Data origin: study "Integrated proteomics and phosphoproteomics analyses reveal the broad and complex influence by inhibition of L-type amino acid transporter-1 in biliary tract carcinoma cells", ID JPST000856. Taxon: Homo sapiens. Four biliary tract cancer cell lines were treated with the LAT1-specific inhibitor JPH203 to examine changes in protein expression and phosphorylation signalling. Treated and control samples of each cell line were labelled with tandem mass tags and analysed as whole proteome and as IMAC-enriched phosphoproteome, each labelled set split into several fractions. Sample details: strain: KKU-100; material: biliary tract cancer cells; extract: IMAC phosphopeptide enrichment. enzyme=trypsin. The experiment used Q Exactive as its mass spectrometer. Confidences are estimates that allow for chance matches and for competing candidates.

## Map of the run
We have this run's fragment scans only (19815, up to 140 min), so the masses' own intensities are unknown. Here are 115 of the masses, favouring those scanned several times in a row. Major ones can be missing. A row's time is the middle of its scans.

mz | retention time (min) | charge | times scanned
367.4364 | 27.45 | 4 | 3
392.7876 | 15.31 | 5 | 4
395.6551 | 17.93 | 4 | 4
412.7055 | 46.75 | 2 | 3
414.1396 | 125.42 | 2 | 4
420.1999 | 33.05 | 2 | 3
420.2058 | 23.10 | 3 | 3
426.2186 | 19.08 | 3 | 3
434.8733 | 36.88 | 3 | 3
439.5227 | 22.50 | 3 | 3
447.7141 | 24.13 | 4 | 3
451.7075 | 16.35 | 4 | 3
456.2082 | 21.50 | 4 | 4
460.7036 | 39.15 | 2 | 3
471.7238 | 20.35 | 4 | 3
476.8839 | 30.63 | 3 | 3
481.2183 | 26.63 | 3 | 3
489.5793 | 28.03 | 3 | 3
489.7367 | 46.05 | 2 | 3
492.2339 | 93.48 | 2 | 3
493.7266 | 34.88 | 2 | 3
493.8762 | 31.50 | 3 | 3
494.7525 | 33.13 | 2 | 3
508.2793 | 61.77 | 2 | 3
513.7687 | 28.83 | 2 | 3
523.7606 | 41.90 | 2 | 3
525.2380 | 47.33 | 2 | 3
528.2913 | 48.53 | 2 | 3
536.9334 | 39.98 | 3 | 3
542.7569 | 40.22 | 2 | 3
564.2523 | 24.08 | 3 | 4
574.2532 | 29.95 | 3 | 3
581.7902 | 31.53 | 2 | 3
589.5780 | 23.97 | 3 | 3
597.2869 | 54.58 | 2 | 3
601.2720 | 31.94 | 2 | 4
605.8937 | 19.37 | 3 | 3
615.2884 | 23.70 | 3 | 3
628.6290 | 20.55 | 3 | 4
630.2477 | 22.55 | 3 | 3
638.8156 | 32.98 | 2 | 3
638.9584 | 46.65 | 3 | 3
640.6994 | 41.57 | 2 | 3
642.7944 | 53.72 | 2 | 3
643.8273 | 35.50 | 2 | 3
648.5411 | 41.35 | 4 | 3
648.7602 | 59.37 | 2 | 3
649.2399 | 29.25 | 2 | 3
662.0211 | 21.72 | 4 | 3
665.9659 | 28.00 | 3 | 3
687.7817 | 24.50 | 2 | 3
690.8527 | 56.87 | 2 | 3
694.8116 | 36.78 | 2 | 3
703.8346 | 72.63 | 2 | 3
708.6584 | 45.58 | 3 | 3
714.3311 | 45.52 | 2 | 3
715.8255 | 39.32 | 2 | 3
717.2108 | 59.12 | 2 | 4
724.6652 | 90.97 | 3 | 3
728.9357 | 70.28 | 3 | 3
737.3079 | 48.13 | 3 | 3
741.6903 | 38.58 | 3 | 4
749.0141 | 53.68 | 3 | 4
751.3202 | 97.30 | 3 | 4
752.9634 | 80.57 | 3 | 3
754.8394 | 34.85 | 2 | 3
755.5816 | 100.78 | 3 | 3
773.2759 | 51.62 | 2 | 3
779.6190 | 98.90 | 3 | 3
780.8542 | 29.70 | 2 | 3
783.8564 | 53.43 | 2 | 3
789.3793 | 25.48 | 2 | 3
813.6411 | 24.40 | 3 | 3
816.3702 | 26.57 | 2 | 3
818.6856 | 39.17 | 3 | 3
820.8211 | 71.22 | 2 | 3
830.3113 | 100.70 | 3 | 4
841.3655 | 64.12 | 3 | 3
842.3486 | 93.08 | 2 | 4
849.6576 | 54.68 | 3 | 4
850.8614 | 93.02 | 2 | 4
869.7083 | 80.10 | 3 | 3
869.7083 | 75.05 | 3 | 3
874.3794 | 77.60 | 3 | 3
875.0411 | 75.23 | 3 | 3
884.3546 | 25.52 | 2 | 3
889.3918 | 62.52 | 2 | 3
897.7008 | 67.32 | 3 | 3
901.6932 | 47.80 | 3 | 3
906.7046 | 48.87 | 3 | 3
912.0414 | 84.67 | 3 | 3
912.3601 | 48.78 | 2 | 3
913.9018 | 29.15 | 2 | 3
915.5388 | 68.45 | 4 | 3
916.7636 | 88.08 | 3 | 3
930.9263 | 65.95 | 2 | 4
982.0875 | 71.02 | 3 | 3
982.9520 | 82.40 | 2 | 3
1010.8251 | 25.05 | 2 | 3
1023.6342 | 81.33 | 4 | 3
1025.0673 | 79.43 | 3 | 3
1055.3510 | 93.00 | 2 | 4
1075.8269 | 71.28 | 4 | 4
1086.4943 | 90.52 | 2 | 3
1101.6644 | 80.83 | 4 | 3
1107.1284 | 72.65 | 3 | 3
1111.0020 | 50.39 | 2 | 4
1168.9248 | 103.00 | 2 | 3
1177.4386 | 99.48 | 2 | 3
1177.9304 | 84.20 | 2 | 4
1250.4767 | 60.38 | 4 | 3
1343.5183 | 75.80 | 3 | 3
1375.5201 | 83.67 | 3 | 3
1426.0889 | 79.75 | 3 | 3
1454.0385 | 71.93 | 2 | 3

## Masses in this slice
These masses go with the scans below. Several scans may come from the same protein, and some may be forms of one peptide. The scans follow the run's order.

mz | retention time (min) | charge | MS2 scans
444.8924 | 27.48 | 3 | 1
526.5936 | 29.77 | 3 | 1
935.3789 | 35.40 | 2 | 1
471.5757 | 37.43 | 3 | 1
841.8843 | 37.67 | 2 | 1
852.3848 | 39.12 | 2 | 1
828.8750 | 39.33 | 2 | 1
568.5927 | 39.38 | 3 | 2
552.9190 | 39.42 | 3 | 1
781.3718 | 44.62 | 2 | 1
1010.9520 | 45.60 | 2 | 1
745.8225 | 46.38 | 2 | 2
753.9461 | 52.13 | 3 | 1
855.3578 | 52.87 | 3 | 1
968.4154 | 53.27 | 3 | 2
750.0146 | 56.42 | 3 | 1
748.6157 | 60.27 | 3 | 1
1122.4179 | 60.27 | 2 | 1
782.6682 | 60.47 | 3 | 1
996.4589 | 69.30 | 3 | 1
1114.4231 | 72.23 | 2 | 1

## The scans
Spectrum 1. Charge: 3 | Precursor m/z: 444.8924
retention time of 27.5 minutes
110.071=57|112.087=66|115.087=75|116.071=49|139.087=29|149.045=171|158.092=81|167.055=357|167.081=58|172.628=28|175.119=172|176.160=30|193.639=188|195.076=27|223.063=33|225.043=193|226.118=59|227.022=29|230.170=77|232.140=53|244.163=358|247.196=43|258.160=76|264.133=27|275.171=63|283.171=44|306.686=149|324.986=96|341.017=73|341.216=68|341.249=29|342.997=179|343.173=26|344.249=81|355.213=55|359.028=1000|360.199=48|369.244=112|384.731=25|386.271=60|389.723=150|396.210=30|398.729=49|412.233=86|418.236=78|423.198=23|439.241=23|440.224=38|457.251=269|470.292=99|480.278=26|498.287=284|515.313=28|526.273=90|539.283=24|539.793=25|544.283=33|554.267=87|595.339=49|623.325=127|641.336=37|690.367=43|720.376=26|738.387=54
Fragment assignments: imm. R-NH3 = 112.09 | y1-NH3 = 158.09 | y1 = 175.12 | b1++ = 193.64 | intact tag = 230.17 | y2 = 232.14 | b2++ = 258.16 | b3++ = 306.69 | y3-NH3 = 343.17 | b4++ = 355.21 | y3 = 360.20 | b1 = 386.27 | b5-H3PO4++ = 389.72 | prec-H3PO4+++ = 412.23 | y4-H2O = 439.24 | y4-NH3 = 440.22 | y4 = 457.25 | b2-NH3 = 498.29 | b2 = 515.31 | y5-H3PO4 = 526.27 | b3-NH3 = 595.34 | y6-H3PO4 = 623.33 | y7-H3PO4 = 720.38
Ranking:
1. [+229.1629]-REPPS[+79.9663]PQGR [confident, 99%]
From: MAP kinase-activating death domain protein (MADD, Q8WXG6)

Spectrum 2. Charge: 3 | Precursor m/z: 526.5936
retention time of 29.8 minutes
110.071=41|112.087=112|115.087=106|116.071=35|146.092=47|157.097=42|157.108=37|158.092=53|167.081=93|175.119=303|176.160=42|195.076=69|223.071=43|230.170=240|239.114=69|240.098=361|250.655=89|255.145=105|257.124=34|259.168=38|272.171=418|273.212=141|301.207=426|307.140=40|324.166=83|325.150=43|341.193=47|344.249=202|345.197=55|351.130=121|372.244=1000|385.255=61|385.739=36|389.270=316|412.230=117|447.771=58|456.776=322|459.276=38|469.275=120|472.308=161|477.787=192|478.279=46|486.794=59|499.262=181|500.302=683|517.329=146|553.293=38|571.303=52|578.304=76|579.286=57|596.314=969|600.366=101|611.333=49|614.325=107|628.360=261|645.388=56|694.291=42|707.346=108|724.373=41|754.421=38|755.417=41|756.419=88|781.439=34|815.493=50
Fragment assignments: imm. R-NH3 = 112.09 | y1-H2O = 157.11 | y1-NH3 = 158.09 | y1 = 175.12 | intact tag = 230.17 | y2-NH3 = 255.15 | int. QQ = 257.12 | y2 = 272.17 | a1 = 273.21 | b1 = 301.21 | y3-H3PO4 = 341.19 | a2 = 344.25 | b2 = 372.24 | y4-H3PO4 = 412.23 | a3 = 472.31 | y5-H3PO4 = 499.26 | b3 = 500.30 | y6-H3PO4 = 596.31 | a4 = 600.37 | b4-NH3 = 611.33 | b4 = 628.36 | y6 = 694.29 | y7-H3PO4 = 724.37 | b5 = 756.42
Ranking:
1. [+229.1629]-AAQQQQPSAS[+79.9663]PR [confident, 98%]
From: Protein polybromo-1 (PBRM1, Q86U86)

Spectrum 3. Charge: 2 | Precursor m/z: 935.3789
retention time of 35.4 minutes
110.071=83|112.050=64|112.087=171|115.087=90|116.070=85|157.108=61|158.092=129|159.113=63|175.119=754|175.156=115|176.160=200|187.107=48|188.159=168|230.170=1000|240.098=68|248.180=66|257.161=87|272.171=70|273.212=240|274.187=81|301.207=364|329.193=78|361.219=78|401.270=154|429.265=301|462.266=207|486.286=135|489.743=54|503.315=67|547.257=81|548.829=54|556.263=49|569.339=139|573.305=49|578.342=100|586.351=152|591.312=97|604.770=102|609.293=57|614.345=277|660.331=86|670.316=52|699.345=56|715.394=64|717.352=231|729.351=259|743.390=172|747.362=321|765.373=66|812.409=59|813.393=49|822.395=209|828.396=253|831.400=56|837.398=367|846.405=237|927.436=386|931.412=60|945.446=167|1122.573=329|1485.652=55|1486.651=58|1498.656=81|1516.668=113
Fragment assignments: imm. R-NH3 = 112.09 | y1-H2O = 157.11 | y1-NH3 = 158.09 | y1 = 175.12 | intact tag = 230.17 | y2-NH3 = 257.16 | a1 = 273.21 | y2 = 274.19 | b1 = 301.21 | y3 = 361.22 | a2 = 401.27 | b2 = 429.27 | y4 = 462.27 | b3 = 486.29 | a4 = 586.35 | y5 = 591.31 | b4 = 614.35 | y6-H3PO4 = 660.33 | a5 = 715.39 | b5 = 743.39 | y7-H3PO4 = 747.36 | b6-H3PO4 = 812.41 | b7-H3PO4 = 927.44
Ranking:
1. [+229.1629]-AQGQES[+79.9663]DSS[+79.9663]ETSVR [fairly confident, 85%]
2. [+229.1629]-AQGQESDS[+79.9663]S[+79.9663]ETSVR [doubtful, 10%]
Same sequence; the site is what is uncertain.
From: Histone-lysine N-methyltransferase 2A (KMT2A, Q03164)

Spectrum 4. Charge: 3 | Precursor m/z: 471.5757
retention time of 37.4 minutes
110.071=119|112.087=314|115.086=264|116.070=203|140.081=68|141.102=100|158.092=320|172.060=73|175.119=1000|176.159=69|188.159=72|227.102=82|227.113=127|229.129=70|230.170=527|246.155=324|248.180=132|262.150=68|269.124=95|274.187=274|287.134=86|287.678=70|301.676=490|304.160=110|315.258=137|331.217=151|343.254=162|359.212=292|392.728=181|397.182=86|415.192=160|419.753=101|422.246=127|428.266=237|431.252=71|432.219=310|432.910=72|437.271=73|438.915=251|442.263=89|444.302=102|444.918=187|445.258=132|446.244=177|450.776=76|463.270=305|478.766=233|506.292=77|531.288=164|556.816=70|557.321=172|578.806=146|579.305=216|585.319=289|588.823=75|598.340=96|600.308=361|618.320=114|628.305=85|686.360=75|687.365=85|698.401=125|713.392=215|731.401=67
Fragment assignments: imm. R-NH3 = 112.09 | y1-NH3 = 158.09 | y1 = 175.12 | intact tag = 230.17 | y2-NH3 = 287.13 | b3++ = 301.68 | y2 = 304.16 | a1 = 331.22 | b1 = 359.21 | b5-H3PO4++ = 392.73 | y6-H2O++ = 397.18 | y3-NH3 = 415.19 | y3 = 432.22 | prec-H3PO4+++ = 438.92 | b6-H3PO4++ = 442.26 | b2 = 446.24 | y8-H3PO4++ = 478.77 | b7-H3PO4++ = 506.29 | y4 = 531.29 | b3-NH3 = 585.32 | y5-H3PO4 = 600.31 | b4-NH3 = 698.40 | y6-H3PO4 = 713.39
Ranking:
1. [+229.1629]-ESRIS[+79.9663]VQER [confident, 99%]
From: Tumor necrosis factor receptor superfamily member 5 (CD40, P25942)

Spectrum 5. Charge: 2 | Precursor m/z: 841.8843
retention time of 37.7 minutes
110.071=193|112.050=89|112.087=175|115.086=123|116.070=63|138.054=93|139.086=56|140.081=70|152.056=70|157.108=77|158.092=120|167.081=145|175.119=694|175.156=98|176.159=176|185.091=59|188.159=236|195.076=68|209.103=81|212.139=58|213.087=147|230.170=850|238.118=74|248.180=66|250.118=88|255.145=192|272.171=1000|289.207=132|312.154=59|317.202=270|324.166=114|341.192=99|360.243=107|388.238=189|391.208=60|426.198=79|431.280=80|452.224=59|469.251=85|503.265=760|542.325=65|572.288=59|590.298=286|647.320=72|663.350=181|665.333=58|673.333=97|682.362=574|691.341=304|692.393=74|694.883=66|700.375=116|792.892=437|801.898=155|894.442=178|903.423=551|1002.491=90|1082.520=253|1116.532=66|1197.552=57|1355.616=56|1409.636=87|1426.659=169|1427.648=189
Fragment assignments: imm. R-NH3 = 112.09 | y1-H2O = 157.11 | y1-NH3 = 158.09 | y1 = 175.12 | int. PD-CO = 185.09 | int. PD = 213.09 | intact tag = 230.17 | y2-NH3 = 255.15 | y2 = 272.17 | a1 = 289.21 | int. PDV = 312.15 | b1 = 317.20 | y3-H3PO4 = 341.19 | a2 = 360.24 | b2 = 388.24 | int. PDVN = 426.20 | y4-H3PO4 = 469.25 | b3 = 503.27 | b4-H2O = 572.29 | b4 = 590.30 | a5 = 663.35 | b5-H2O = 673.33 | y6-H3PO4 = 682.36 | b5 = 691.34 | prec-H3PO4++ = 792.89 | y8-H3PO4 = 894.44 | b7 = 903.42 | b8 = 1002.49 | y10-H3PO4 = 1082.52 | b9 = 1116.53 | y11-H3PO4 = 1197.55
Ranking:
1. [+229.1629]-SADSTPDVNQS[+79.9663]PR [confident, 99%]
From: MAP kinase-activating death domain protein (MADD, Q8WXG6)

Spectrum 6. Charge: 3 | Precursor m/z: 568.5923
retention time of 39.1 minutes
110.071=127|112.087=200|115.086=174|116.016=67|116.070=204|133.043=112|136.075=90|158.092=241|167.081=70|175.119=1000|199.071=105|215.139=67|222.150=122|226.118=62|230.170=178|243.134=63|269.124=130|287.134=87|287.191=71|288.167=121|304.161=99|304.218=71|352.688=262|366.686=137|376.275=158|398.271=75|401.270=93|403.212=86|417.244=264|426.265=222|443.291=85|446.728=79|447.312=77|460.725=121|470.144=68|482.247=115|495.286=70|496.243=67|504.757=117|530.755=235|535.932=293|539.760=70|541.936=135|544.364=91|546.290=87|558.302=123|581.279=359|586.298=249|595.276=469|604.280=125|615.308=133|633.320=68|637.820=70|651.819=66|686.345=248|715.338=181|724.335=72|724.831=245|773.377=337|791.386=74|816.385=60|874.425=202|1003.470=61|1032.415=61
Fragment assignments: imm. R-NH3 = 112.09 | imm. C(cam) = 133.04 | y1-NH3 = 158.09 | y1 = 175.12 | int. EL-CO = 215.14 | b2++ = 222.15 | intact tag = 230.17 | int. EL = 243.13 | y2-NH3 = 287.13 | b1 = 287.19 | y2 = 304.16 | b4++ = 366.69 | y3 = 417.24 | b2-NH3 = 426.27 | b2 = 443.29 | b6++ = 460.73 | b7++ = 496.24 | b8-H3PO4++ = 530.76 | prec-H3PO4+++ = 535.93 | y4 = 546.29 | b3-NH3 = 586.30 | b9-H3PO4++ = 595.28 | y5-H3PO4 = 615.31 | b10-H3PO4++ = 651.82 | y6-H3PO4 = 686.35 | b4-NH3 = 715.34 | y7-H3PO4 = 773.38 | b5-NH3 = 816.39 | y8-H3PO4 = 874.43 | y9-H3PO4 = 1003.47
Ranking:
1. [+229.1629]-GRC[+57.0215]ETSAS[+79.9663]ELER [confident, 99%]
From: Reduced folate transporter (SLC19A1, P41440)

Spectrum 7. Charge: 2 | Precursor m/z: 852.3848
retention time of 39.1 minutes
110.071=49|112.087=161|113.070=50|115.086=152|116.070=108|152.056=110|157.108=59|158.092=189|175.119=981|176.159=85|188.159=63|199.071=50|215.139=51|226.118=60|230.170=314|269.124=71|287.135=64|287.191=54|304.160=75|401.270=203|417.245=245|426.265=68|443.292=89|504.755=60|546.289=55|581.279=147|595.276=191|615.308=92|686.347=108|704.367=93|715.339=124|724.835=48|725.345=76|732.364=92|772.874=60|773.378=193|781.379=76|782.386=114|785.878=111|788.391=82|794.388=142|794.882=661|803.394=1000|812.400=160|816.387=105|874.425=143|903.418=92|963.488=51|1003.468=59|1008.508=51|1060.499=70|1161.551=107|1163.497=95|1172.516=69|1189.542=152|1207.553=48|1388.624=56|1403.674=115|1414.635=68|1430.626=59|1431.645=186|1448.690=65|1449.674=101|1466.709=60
The same neutral mass as scan 6, at another charge and at about the same time. Shared peaks include that scan's b1, b2, y1, y2, y3 and y4.
Fragment assignments: imm. R-NH3 = 112.09 | y1-H2O = 157.11 | y1-NH3 = 158.09 | y1 = 175.12 | intact tag = 230.17 | y2-NH3 = 287.14 | b1 = 287.19 | y2 = 304.16 | y3 = 417.25 | b2-NH3 = 426.27 | b2 = 443.29 | y4 = 546.29 | b9-H3PO4++ = 595.28 | y5-H3PO4 = 615.31 | y6-H3PO4 = 686.35 | a4 = 704.37 | b4-NH3 = 715.34 | b4 = 732.36 | y7-H3PO4 = 773.38 | prec-H3PO4++ = 803.39 | b5-NH3 = 816.39 | y8-H3PO4 = 874.43 | b6-NH3 = 903.42 | y9-H3PO4 = 1003.47 | b8-H3PO4 = 1060.50 | y10-H3PO4 = 1163.50 | b9-H3PO4 = 1189.54
Ranking:
1. [+229.1629]-GRC[+57.0215]ETSAS[+79.9663]ELER [confident, 98%]
From: Reduced folate transporter (SLC19A1, P41440)

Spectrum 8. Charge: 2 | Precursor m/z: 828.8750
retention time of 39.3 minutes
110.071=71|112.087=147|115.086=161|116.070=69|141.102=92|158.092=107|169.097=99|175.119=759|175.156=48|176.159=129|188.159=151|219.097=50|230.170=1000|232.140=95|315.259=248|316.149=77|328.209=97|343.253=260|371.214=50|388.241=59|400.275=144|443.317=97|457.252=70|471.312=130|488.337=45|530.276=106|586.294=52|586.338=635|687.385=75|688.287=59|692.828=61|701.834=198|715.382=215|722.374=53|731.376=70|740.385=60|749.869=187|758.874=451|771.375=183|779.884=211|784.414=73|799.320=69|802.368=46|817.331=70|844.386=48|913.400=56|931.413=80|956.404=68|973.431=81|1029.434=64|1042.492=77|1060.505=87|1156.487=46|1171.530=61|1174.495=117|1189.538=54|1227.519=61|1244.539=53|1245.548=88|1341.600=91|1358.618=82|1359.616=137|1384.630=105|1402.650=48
Fragment assignments: imm. R-NH3 = 112.09 | y1-NH3 = 158.09 | y1 = 175.12 | intact tag = 230.17 | a1 = 315.26 | b1 = 343.25 | y3-NH3 = 371.21 | y3 = 388.24 | b2 = 400.28 | a3 = 443.32 | b3 = 471.31 | b4 = 586.34 | a5 = 687.39 | b11-H3PO4++ = 692.83 | b5 = 715.38 | prec-H3PO4++ = 779.88 | y7-H3PO4 = 844.39 | y8-H3PO4 = 973.43 | b8-H3PO4 = 1042.49 | b9-H3PO4 = 1171.53
Ranking:
1. [+229.1629]-LGADES[+79.9663]EEEGRR [confident, 99%]
From: Nardilysin (NRDC, O43847)

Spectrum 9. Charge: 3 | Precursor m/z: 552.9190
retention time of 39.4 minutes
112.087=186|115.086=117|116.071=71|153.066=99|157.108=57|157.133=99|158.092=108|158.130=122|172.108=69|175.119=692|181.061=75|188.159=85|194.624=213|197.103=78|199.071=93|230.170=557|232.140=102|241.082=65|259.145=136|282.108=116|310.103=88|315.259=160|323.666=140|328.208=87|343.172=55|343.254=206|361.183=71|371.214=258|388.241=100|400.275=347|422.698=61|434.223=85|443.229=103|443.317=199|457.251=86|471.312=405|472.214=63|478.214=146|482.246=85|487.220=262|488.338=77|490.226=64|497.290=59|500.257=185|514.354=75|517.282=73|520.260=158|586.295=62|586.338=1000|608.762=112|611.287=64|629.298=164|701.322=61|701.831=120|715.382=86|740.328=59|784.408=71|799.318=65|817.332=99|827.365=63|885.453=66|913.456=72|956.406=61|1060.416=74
The same neutral mass as scan 8, at another charge and at about the same time. Recurring here: scan 8's b1, b2, b3, b4, b5, y1 and y3.
Fragment assignments: imm. R-NH3 = 112.09 | y1-H2O = 157.11 | y1-NH3 = 158.09 | y1 = 175.12 | y3++ = 194.62 | intact tag = 230.17 | y4++ = 259.15 | a1 = 315.26 | y5++ = 323.67 | int. EGR = 343.17 | b1 = 343.25 | y3-NH3 = 371.21 | y3 = 388.24 | b2 = 400.28 | y7-H3PO4++ = 422.70 | a3 = 443.32 | b3 = 471.31 | int. EEGR = 472.21 | y8-H3PO4++ = 487.22 | y4-NH3 = 500.26 | y4 = 517.28 | prec-H3PO4+++ = 520.26 | b4 = 586.34 | y11-H3PO4++ = 608.76 | y5-NH3 = 629.30 | b5 = 715.38 | b6-H3PO4 = 784.41
Ranking:
1. [+229.1629]-LGADES[+79.9663]EEEGRR [confident, 99%]
From: Nardilysin (NRDC, O43847)

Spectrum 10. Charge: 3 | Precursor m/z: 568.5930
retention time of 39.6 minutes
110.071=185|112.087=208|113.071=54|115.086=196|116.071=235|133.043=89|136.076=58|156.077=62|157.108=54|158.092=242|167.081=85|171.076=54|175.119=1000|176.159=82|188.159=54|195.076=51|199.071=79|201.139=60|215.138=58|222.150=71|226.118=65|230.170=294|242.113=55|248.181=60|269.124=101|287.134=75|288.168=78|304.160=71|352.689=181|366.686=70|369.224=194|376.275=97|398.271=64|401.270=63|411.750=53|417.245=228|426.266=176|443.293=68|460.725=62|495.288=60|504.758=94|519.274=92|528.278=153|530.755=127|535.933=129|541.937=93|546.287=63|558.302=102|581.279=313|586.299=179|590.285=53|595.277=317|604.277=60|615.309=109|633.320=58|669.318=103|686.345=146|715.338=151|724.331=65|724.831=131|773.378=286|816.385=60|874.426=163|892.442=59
The same precursor as scan 6. Recurring here: that scan's b2, b2++, b4++, b6++, y1, y2, y3 and y4.
Fragment assignments: imm. R-NH3 = 112.09 | imm. C(cam) = 133.04 | y1-H2O = 157.11 | y1-NH3 = 158.09 | y1 = 175.12 | b2++ = 222.15 | intact tag = 230.17 | y2-NH3 = 287.13 | y2 = 304.16 | b4++ = 366.69 | y3 = 417.25 | b2-NH3 = 426.27 | b2 = 443.29 | b6++ = 460.73 | y4-H2O = 528.28 | b8-H3PO4++ = 530.76 | prec-H3PO4+++ = 535.93 | y4 = 546.29 | b3-NH3 = 586.30 | b9-H3PO4++ = 595.28 | y5-H3PO4 = 615.31 | y6-H3PO4 = 686.35 | b4-NH3 = 715.34 | y7-H3PO4 = 773.38 | b5-NH3 = 816.39 | y8-H3PO4 = 874.43
Ranking:
1. [+229.1629]-GRC[+57.0215]ETSAS[+79.9663]ELER [confident, 98%]
From: Reduced folate transporter (SLC19A1, P41440)

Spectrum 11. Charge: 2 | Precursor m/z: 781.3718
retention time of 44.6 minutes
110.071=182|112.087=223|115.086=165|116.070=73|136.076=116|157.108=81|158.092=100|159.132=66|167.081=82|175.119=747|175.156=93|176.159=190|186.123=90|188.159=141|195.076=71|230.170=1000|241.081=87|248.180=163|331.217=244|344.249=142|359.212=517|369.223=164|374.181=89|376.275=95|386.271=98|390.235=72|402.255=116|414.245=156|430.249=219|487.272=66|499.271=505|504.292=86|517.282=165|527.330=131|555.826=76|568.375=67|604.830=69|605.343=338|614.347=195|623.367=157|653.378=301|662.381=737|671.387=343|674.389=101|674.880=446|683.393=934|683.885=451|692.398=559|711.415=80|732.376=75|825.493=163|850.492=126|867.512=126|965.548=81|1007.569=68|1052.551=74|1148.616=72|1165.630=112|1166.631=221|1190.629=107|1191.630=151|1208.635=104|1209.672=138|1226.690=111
Fragment assignments: imm. R-NH3 = 112.09 | y1-H2O = 157.11 | y1-NH3 = 158.09 | y1 = 175.12 | intact tag = 230.17 | a1 = 331.22 | b1 = 359.21 | a2 = 402.26 | y4-H3PO4 = 414.25 | b2 = 430.25 | b3-H3PO4 = 499.27 | y5-H3PO4 = 527.33 | prec-H3PO4++ = 732.38 | y8-H3PO4 = 867.51
Ranking:
1. [+229.1629]-EAS[+79.9663]PSRLS[+79.9663]VAR [leaning, 70%]
2. [+229.1629]-EASPS[+79.9663]RLS[+79.9663]VAR [doubtful, 25%]
Same sequence; the site is what is uncertain.
From: CLIP-associating protein 2 (CLASP2, O75122)

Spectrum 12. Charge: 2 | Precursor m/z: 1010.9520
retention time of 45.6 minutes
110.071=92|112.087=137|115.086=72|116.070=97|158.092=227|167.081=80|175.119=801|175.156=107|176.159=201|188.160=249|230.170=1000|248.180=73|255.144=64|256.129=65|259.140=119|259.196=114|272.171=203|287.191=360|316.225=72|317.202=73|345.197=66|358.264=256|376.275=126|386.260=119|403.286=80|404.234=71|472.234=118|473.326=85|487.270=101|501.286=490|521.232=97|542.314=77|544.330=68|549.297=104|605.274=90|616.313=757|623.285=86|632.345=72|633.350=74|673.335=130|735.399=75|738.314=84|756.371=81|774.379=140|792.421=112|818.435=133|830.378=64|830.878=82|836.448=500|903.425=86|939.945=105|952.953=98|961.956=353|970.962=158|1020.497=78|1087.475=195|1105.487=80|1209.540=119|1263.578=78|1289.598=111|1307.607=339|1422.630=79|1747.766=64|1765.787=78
Fragment assignments: imm. R-NH3 = 112.09 | y1-NH3 = 158.09 | y1 = 175.12 | intact tag = 230.17 | y2-NH3 = 259.14 | a1 = 259.20 | b1 = 287.19 | a2 = 358.26 | b2 = 386.26 | b3 = 501.29 | y5 = 549.30 | b4 = 616.31 | b5 = 673.34 | y7 = 735.40 | b6-H2O = 756.37 | b6 = 774.38 | y8-H2O = 818.44 | y8 = 836.45 | b7 = 903.43 | prec-H3PO4++ = 961.96 | y10-H3PO4 = 1020.50 | b9-H3PO4 = 1087.48 | y13-H3PO4 = 1307.61 | y14-H3PO4 = 1422.63
Ranking:
1. [+229.1629]-GVDDGTES[+79.9663]DTSVTATTR [leaning, 70%]
2. [+229.1629]-GVDDGTESDT[+79.9663]SVTATTR [doubtful, 25%]
Same sequence; the site is what is uncertain.
From: Histone-lysine N-methyltransferase 2A (KMT2A, Q03164)

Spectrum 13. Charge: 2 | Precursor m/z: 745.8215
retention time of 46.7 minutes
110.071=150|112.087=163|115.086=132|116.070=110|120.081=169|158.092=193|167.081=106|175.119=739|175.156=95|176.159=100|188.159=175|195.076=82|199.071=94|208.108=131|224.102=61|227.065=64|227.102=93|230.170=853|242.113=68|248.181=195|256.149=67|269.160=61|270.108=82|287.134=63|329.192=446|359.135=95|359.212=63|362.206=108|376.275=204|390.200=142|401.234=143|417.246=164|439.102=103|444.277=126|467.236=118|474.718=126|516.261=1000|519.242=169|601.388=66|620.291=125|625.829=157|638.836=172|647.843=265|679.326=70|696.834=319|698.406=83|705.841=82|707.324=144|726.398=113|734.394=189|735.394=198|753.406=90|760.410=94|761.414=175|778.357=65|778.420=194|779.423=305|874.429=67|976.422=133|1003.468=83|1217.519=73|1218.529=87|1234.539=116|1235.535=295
Against scan 7, the neutral mass is about 213.13 Da lighter. Recurring here: scan 7's y1 and y3. Shifted by that mass: scan 7's b4 to 519.24 (b2 here).
Fragment assignments: imm. R-NH3 = 112.09 | y1-NH3 = 158.09 | y1 = 175.12 | intact tag = 230.17 | y2-NH3 = 287.13 | a1 = 362.21 | b1 = 390.20 | y3 = 417.25 | b2 = 519.24 | b3 = 620.29 | a4 = 679.33 | prec-H3PO4++ = 696.83 | b4 = 707.32 | b5 = 778.36 | y8-H3PO4 = 874.43 | b7-H3PO4 = 976.42 | y9-H3PO4 = 1003.47
Ranking:
1. [+229.1629]-C[+57.0215]ETSAS[+79.9663]ELER [confident, 98%]
From: Reduced folate transporter (SLC19A1, P41440)

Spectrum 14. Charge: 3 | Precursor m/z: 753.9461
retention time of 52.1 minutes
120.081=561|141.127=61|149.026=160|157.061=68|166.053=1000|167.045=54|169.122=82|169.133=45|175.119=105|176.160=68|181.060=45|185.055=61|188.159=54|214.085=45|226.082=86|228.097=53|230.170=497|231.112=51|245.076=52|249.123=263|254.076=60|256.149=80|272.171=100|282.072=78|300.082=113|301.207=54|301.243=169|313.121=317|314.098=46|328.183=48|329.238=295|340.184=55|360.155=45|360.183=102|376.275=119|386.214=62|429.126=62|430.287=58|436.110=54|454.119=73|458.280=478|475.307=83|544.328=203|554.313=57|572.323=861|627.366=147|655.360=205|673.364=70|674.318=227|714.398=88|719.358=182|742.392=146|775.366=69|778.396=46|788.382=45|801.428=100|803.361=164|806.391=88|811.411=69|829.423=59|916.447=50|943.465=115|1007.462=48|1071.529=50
Fragment assignments: imm. F = 120.08 | y1 = 166.05 | intact tag = 230.17 | int. DE = 245.08 | y2-CH4SO = 249.12 | a1 = 301.24 | y2 = 313.12 | b1 = 329.24 | a2 = 430.29 | b2 = 458.28 | a3 = 544.33 | b3-H2O = 554.31 | b3 = 572.32 | b4-CH4SO = 655.36 | b4 = 719.36 | b5-CH4SO = 742.39 | a5 = 778.40 | b5-H2O = 788.38 | b5 = 806.39 | b6-CH4SO = 829.42 | b7-CH4SO = 943.47 | b7 = 1007.46 | b8-CH4SO = 1071.53
Ranking:
1. [+229.1629]-VENM[+15.9949]SSNQDGNDS[+79.9663]DEFM[+15.9949] [fairly confident, 90%]
2. [+229.1629]-VENM[+15.9949]SS[+79.9663]NQDGNDSDEFM[+15.9949] [doubtful, 10%]
Same sequence; the site is what is uncertain.
From: Coiled-coil domain-containing protein 25 (CCDC25, Q86WR0)

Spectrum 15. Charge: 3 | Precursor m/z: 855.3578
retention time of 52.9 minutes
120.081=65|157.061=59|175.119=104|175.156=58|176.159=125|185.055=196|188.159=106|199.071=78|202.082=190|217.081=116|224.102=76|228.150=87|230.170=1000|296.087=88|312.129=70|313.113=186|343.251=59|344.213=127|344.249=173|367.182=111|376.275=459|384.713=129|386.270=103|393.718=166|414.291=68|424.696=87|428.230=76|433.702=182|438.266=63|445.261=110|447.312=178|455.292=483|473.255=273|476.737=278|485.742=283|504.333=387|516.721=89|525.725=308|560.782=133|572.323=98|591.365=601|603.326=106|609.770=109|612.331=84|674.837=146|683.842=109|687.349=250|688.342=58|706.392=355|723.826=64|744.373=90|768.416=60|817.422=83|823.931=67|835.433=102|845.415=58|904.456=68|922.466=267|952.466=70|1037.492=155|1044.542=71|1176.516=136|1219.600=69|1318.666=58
Fragment assignments: int. TD-H2O = 199.07 | int. TD = 217.08 | b2-H3PO4++ = 228.15 | intact tag = 230.17 | b4-H2O++ = 367.18 | y1 = 376.28 | b5-H3PO4++ = 384.71 | b1 = 386.27 | b5-H2O++ = 424.70 | b5++ = 433.70 | y2 = 447.31 | b2-H3PO4 = 455.29 | y3 = 504.33 | b7-H3PO4++ = 525.73 | y4 = 591.37 | y5 = 706.39 | b5-H3PO4 = 768.42 | y6-H2O = 817.42 | y6 = 835.43 | y7-H2O = 904.46 | y7 = 922.47 | y8 = 1037.49 | y10-H3PO4 = 1219.60 | y11-H3PO4 = 1318.67
Ranking:
1. [+229.1629]-RS[+79.9663]PTDS[+79.9663]DVS[+79.9663]LDSEDSGAK[+229.1629] [fairly confident, 95%]
From: Isoform 2 of Synaptopodin (SYNPO, Q8N3V7-2)

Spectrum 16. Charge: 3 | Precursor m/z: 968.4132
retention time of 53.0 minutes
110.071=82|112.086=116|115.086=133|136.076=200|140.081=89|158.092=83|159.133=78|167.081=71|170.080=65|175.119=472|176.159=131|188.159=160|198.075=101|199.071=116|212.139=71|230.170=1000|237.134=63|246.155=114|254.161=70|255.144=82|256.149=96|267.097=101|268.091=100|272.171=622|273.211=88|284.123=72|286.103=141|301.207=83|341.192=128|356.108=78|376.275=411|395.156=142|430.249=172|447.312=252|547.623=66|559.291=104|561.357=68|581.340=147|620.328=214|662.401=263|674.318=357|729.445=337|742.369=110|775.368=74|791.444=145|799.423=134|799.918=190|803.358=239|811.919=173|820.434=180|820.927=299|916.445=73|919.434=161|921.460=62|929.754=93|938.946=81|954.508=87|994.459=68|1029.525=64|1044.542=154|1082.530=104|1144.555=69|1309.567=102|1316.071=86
Fragment assignments: imm. R-NH3 = 112.09 | imm. Y = 136.08 | b2-H3PO4 = 199.07 | intact tag = 230.17 | b3-H3PO4 = 286.10 | int. SPR = 341.19 | y1 = 376.28 | y2 = 447.31 | y8++ = 620.33 | y4 = 662.40 | y10++ = 742.37 | y5 = 791.44 | y13++ = 938.95 | y6 = 954.51 | y14-H2O++ = 994.46
Ranking:
1. [+42.0106]-SS[+79.9663]SSSSPRETYEEDREYESQAK[+229.1629] [doubtful, 20%]
2. [+42.0106]-SSSSSS[+79.9663]PRETYEEDREYESQAK[+229.1629] [doubtful, 20%]
3. [+42.0106]-S[+79.9663]SSSSSPRETYEEDREYESQAK[+229.1629] [doubtful, 15%]
4. [+42.0106]-SSS[+79.9663]SSSPRETYEEDREYESQAK[+229.1629] [doubtful, 15%]
Same sequence; the site is what is uncertain.
From: Heterogeneous nuclear ribonucleoprotein L-like (HNRNPLL, Q8WVV9), if the peptide is right

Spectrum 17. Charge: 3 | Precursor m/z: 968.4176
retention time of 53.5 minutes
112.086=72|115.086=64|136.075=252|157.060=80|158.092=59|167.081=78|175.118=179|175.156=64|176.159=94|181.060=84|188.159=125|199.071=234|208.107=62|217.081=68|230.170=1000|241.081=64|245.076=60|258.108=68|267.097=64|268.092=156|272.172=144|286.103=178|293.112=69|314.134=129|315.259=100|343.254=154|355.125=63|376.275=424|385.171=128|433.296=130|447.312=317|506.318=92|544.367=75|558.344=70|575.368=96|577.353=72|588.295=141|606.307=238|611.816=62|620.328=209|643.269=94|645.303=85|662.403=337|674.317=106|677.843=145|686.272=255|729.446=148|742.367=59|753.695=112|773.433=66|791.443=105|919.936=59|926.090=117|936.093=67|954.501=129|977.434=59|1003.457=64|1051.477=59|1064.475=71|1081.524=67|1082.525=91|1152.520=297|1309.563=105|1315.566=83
Fragment assignments: imm. R-NH3 = 112.09 | imm. Y = 136.08 | b2-H2O = 199.07 | b2 = 217.08 | intact tag = 230.17 | b3-H2O = 286.10 | y1 = 376.28 | y2 = 447.31 | y3-NH3 = 558.34 | y3 = 575.37 | y8-NH3++ = 611.82 | y8++ = 620.33 | y4 = 662.40 | y9++ = 677.84 | y10++ = 742.37 | y5-H2O = 773.43 | y5 = 791.44 | y6 = 954.50 | y14++ = 1003.46 | y15++ = 1081.52
Ranking:
1. [+42.0106]-SSSSSS[+79.9663]PRETYEEDREYESQAK[+229.1629] [doubtful, 35%]
2. [+42.0106]-SSS[+79.9663]SSSPRETYEEDREYESQAK[+229.1629] [doubtful, 35%]
3. [+42.0106]-SSSSS[+79.9663]SPRETYEEDREYESQAK[+229.1629] [doubtful, 10%]
4. [+42.0106]-SSSS[+79.9663]SSPRETYEEDREYESQAK[+229.1629] [doubtful, 10%]
Same sequence; the site is what is uncertain.
From: Heterogeneous nuclear ribonucleoprotein L-like (HNRNPLL, Q8WVV9)

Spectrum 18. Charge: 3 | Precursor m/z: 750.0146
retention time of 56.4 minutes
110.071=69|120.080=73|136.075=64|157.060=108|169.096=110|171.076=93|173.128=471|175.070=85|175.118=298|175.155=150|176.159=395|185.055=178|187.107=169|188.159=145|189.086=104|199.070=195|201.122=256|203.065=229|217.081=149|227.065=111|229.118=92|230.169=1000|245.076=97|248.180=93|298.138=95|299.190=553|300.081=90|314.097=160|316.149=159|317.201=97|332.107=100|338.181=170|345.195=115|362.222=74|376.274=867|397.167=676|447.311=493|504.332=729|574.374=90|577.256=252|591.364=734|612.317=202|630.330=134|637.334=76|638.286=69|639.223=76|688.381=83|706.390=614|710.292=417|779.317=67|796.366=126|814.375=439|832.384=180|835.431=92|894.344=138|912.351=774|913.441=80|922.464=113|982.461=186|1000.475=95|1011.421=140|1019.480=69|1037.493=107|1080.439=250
Against scan 15, the neutral mass is about 316.03 Da lighter. Recurring here: that scan's y1, y2, y3, y4, y5, y6, y7 and y8.
Fragment assignments: int. VS-H2O = 169.10 | int. SL-CO = 173.13 | int. DS-CO = 175.07 | int. DS-H2O = 185.06 | int. VS = 187.11 | int. TD-CO = 189.09 | int. TD-H2O = 199.07 | int. SL = 201.12 | int. DS = 203.07 | int. TD = 217.08 | int. ED-H2O = 227.07 | int. LD = 229.12 | intact tag = 230.17 | int. ED = 245.08 | int. SLD-H2O = 298.14 | int. DSE-H2O = 314.10 | int. SLD = 316.15 | int. DSE = 332.11 | y1 = 376.27 | b1 = 397.17 | y2 = 447.31 | y3 = 504.33 | b3-H2O = 577.26 | y4 = 591.36 | b4-H3PO4 = 612.32 | y5-H2O = 688.38 | y5 = 706.39 | b4 = 710.29 | b5-H2O = 779.32 | b6-H3PO4 = 814.38 | y6 = 835.43 | b6-H2O = 894.34 | b6 = 912.35 | b7-H3PO4 = 913.44 | y7 = 922.46 | b8-H3PO4 = 1000.48 | b7 = 1011.42 | y8-H2O = 1019.48 | y8 = 1037.49 | b8-H2O = 1080.44
Ranking:
1. [+229.1629]-S[+79.9663]PTDSDVSLDSEDSGAK[+229.1629] [confident, 98%]
From: Isoform 2 of Synaptopodin (SYNPO, Q8N3V7-2)

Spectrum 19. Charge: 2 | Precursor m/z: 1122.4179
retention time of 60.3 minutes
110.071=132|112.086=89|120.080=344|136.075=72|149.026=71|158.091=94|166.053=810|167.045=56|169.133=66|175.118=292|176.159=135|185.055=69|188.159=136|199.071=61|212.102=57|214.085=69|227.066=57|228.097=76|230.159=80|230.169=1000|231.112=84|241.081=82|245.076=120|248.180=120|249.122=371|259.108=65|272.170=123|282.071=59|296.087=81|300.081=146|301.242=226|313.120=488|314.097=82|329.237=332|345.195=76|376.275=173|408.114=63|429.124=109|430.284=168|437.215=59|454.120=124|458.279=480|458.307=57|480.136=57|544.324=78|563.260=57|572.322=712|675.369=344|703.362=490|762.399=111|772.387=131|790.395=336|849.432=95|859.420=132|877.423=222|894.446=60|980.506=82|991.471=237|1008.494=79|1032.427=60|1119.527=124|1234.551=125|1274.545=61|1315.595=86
Relative to scan 14, this peptide measures about 16.00 Da lighter. Shared peaks include scan 14's b1, b2, b3, y1 and y2. Moved by the same mass: that scan's b4 to 703.36, b5 to 790.40, b7 to 991.47.
Fragment assignments: imm. F = 120.08 | y1 = 166.05 | int. DE-H2O = 227.07 | intact tag = 230.17 | int. DE = 245.08 | y2-CH4SO = 249.12 | a1 = 301.24 | y2 = 313.12 | b1 = 329.24 | a2 = 430.28 | b2 = 458.28 | a3 = 544.32 | b3 = 572.32 | a4 = 675.37 | b4 = 703.36 | a5 = 762.40 | b5-H2O = 772.39 | b5 = 790.40 | a6 = 849.43 | b6-H2O = 859.42 | b6 = 877.42 | b7 = 991.47 | b8 = 1119.53 | b9 = 1234.55 | b10-NH3 = 1274.55
Ranking:
1. [+229.1629]-VENMSSNQDGNDS[+79.9663]DEFM[+15.9949] [confident, 99%]
From: Coiled-coil domain-containing protein 25 (CCDC25, Q86WR0)

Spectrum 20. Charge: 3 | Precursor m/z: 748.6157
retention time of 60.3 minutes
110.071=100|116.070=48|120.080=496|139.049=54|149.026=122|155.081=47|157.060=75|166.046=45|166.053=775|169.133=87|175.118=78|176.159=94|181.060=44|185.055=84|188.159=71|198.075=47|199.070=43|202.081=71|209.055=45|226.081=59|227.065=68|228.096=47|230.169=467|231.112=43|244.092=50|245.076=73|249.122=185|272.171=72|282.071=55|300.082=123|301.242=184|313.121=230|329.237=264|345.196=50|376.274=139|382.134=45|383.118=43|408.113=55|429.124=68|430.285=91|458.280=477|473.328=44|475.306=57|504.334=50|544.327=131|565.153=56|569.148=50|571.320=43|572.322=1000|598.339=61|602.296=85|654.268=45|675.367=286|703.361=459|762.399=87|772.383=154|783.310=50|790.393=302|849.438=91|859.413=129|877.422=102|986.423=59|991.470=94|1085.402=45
The same neutral mass as scan 19, in a different charge state and at about the same time. Recurring here: scan 19's b2, b3, b4, b5, b6, b7, y1 and y2.
Fragment assignments: imm. F = 120.08 | y1 = 166.05 | int. SN = 202.08 | int. EN-H2O = 226.08 | int. DE-H2O = 227.07 | intact tag = 230.17 | int. EN = 244.09 | int. DE = 245.08 | y2-CH4SO = 249.12 | a1 = 301.24 | y2 = 313.12 | b1 = 329.24 | a2 = 430.29 | b2 = 458.28 | a3 = 544.33 | b3 = 572.32 | a4 = 675.37 | b4 = 703.36 | a5 = 762.40 | b5-H2O = 772.38 | b5 = 790.39 | b6-H2O = 859.41 | b6 = 877.42 | b7 = 991.47
Ranking:
1. [+229.1629]-VENMSSNQDGNDS[+79.9663]DEFM[+15.9949] [confident, 98%]
From: Coiled-coil domain-containing protein 25 (CCDC25, Q86WR0)

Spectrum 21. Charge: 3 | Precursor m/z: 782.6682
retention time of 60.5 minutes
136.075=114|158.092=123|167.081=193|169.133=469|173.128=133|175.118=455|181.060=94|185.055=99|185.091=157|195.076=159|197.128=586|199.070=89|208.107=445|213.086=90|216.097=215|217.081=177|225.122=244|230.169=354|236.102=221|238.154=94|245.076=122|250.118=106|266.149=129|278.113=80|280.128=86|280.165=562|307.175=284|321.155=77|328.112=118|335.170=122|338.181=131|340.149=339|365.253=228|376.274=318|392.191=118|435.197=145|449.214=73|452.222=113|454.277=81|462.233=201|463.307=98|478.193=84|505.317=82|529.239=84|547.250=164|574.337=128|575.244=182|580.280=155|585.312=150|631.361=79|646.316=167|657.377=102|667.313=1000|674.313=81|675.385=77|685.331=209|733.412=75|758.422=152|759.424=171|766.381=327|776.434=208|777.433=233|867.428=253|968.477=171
Fragment assignments: none
Ranking: no confident match

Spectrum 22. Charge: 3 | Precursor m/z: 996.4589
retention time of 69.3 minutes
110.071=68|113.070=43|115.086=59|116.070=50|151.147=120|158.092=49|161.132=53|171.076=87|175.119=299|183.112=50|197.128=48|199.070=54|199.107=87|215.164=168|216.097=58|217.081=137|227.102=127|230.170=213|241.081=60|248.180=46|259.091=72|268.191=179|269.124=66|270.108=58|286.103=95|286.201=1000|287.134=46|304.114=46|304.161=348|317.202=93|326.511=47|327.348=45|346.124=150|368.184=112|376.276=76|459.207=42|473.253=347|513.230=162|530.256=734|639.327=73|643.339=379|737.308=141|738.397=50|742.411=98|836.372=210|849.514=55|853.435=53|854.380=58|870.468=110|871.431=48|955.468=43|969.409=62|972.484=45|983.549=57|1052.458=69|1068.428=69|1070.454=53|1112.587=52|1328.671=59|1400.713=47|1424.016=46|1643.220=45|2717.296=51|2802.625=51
Fragment assignments: y1-NH3 = 158.09 | y1 = 175.12 | int. DT-H2O = 199.07 | int. PE-CO = 199.11 | int. SQ = 216.10 | int. DT = 217.08 | int. PE = 227.10 | intact tag = 230.17 | int. EE-H2O = 241.08 | int. EE = 259.09 | int. DTS-H2O = 286.10 | y2-NH3 = 287.13 | int. DTS = 304.11 | y2 = 304.16 | b1 = 317.20 | int. SEE = 346.12 | int. SEEI = 459.21 | b3-H3PO4 = 473.25 | y4-NH3 = 513.23 | y4 = 530.26 | y5 = 643.34 | b5-H2O = 737.31 | y6 = 742.41 | b6-H2O = 836.37 | y7-NH3 = 853.44 | b6 = 854.38 | y7 = 870.47 | b7-H3PO4 = 871.43 | b7 = 969.41 | b8-H3PO4 = 972.48 | y8 = 983.55 | b8-H2O = 1052.46 | b8 = 1070.45 | y9 = 1112.59 | y11 = 1328.67
Ranking:
1. [+229.1629]-SSS[+79.9663]PSVDTSTDSQASEEIQVLPEER [leaning, 80%]
2. [+229.1629]-SS[+79.9663]SPSVDTSTDSQASEEIQVLPEER [doubtful, 20%]
Same sequence; the site is what is uncertain.
From: Histone-lysine N-methyltransferase 2A (KMT2A, Q03164)

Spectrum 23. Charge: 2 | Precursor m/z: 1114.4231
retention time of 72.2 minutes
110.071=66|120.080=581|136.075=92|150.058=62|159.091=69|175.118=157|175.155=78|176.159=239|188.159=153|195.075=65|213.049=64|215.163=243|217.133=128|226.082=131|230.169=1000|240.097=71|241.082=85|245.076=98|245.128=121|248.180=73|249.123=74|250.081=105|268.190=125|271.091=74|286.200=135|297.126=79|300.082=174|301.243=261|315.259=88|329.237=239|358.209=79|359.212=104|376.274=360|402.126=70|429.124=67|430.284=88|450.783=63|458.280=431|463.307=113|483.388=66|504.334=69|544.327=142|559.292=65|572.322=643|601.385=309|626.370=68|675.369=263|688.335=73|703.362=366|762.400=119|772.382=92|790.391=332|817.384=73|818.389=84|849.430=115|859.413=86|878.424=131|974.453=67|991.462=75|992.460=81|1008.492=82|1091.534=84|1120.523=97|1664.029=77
Against scan 19, this peptide measures about 15.99 Da lighter. Recurring here: that scan's b1, b2, b3, b4, b5 and b7. Shifted by that mass: that scan's y1 to 150.06, y2 to 297.13.
Fragment assignments: imm. F = 120.08 | y1 = 150.06 | intact tag = 230.17 | y2 = 297.13 | a1 = 301.24 | b1 = 329.24 | int. DGND = 402.13 | a2 = 430.28 | b2 = 458.28 | a3 = 544.33 | b3 = 572.32 | a4 = 675.37 | b4 = 703.36 | a5 = 762.40 | b5-H2O = 772.38 | b5 = 790.39 | b6-H2O = 859.41 | b7 = 991.46 | b7 isotope = 992.46
Ranking:
1. [+229.1629]-VENMSSNQDGNDS[+79.9663]DEFM [confident, 98%]
From: Coiled-coil domain-containing protein 25 (CCDC25, Q86WR0)

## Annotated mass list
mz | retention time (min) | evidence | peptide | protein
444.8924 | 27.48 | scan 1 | [+229.1629]-REPPS[+79.9663]PQGR | MADD
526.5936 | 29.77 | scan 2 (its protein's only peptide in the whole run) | [+229.1629]-AAQQQQPSAS[+79.9663]PR | PBRM1 (rests on one peptide)
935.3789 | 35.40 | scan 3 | [+229.1629]-AQGQES[+79.9663]DSS[+79.9663]ETSVR (site uncertain) | KMT2A
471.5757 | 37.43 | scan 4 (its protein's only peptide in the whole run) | [+229.1629]-ESRIS[+79.9663]VQER | CD40 (rests on one peptide)
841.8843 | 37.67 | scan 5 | [+229.1629]-SADSTPDVNQS[+79.9663]PR | MADD
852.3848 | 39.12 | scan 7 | [+229.1629]-GRC[+57.0215]ETSAS[+79.9663]ELER | SLC19A1
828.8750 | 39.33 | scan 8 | [+229.1629]-LGADES[+79.9663]EEEGRR | NRDC
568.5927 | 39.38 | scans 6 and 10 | [+229.1629]-GRC[+57.0215]ETSAS[+79.9663]ELER | SLC19A1
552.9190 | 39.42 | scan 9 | [+229.1629]-LGADES[+79.9663]EEEGRR | NRDC
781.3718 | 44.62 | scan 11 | [+229.1629]-EAS[+79.9663]PSRLS[+79.9663]VAR (site uncertain) | CLASP2
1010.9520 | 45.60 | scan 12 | [+229.1629]-GVDDGTES[+79.9663]DTSVTATTR (site uncertain) | KMT2A
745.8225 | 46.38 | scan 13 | [+229.1629]-C[+57.0215]ETSAS[+79.9663]ELER | SLC19A1
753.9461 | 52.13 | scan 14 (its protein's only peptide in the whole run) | [+229.1629]-VENM[+15.9949]SSNQDGNDS[+79.9663]DEFM[+15.9949] (site uncertain) | CCDC25 (rests on one peptide)
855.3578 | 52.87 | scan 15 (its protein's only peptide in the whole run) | [+229.1629]-RS[+79.9663]PTDS[+79.9663]DVS[+79.9663]LDSEDSGAK[+229.1629] | SYNPO (rests on one peptide)
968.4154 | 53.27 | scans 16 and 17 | [+42.0106]-SSSSSS[+79.9663]PRETYEEDREYESQAK[+229.1629] (site uncertain) | HNRNPLL
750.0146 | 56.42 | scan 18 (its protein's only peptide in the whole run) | [+229.1629]-S[+79.9663]PTDSDVSLDSEDSGAK[+229.1629] | SYNPO (rests on one peptide)
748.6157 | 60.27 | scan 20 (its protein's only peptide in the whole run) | [+229.1629]-VENMSSNQDGNDS[+79.9663]DEFM[+15.9949] | CCDC25 (rests on one peptide)
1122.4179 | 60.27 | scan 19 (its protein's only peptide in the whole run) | [+229.1629]-VENMSSNQDGNDS[+79.9663]DEFM[+15.9949] | CCDC25 (rests on one peptide)
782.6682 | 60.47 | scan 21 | unassigned | -
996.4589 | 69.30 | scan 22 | [+229.1629]-SSS[+79.9663]PSVDTSTDSQASEEIQVLPEER (site uncertain) | KMT2A
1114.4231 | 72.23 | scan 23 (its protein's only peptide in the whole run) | [+229.1629]-VENMSSNQDGNDS[+79.9663]DEFM | CCDC25 (rests on one peptide)

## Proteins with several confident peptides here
- Scans 1 and 5: 2 peptides of MAP kinase-activating death domain protein (MADD, Q8WXG6). These scans cover residues 146-158 and 926-934 of its 1647 residues.
- Scans 3, 12 and 22: 3 peptides of Histone-lysine N-methyltransferase 2A (KMT2A, Q03164). These scans cover residues 479-503, 1051-1064 and 2719-2735 of its 3969 residues.
- Scans 6, 7, 10 and 13: 2 peptides of Reduced folate transporter (SLC19A1, P41440). These scans cover residues 218-229 of its 591 residues.
- Scans 15 and 18: 2 peptides of Isoform 2 of Synaptopodin (SYNPO, Q8N3V7-2). These scans cover residues 853-870 of its 903 residues.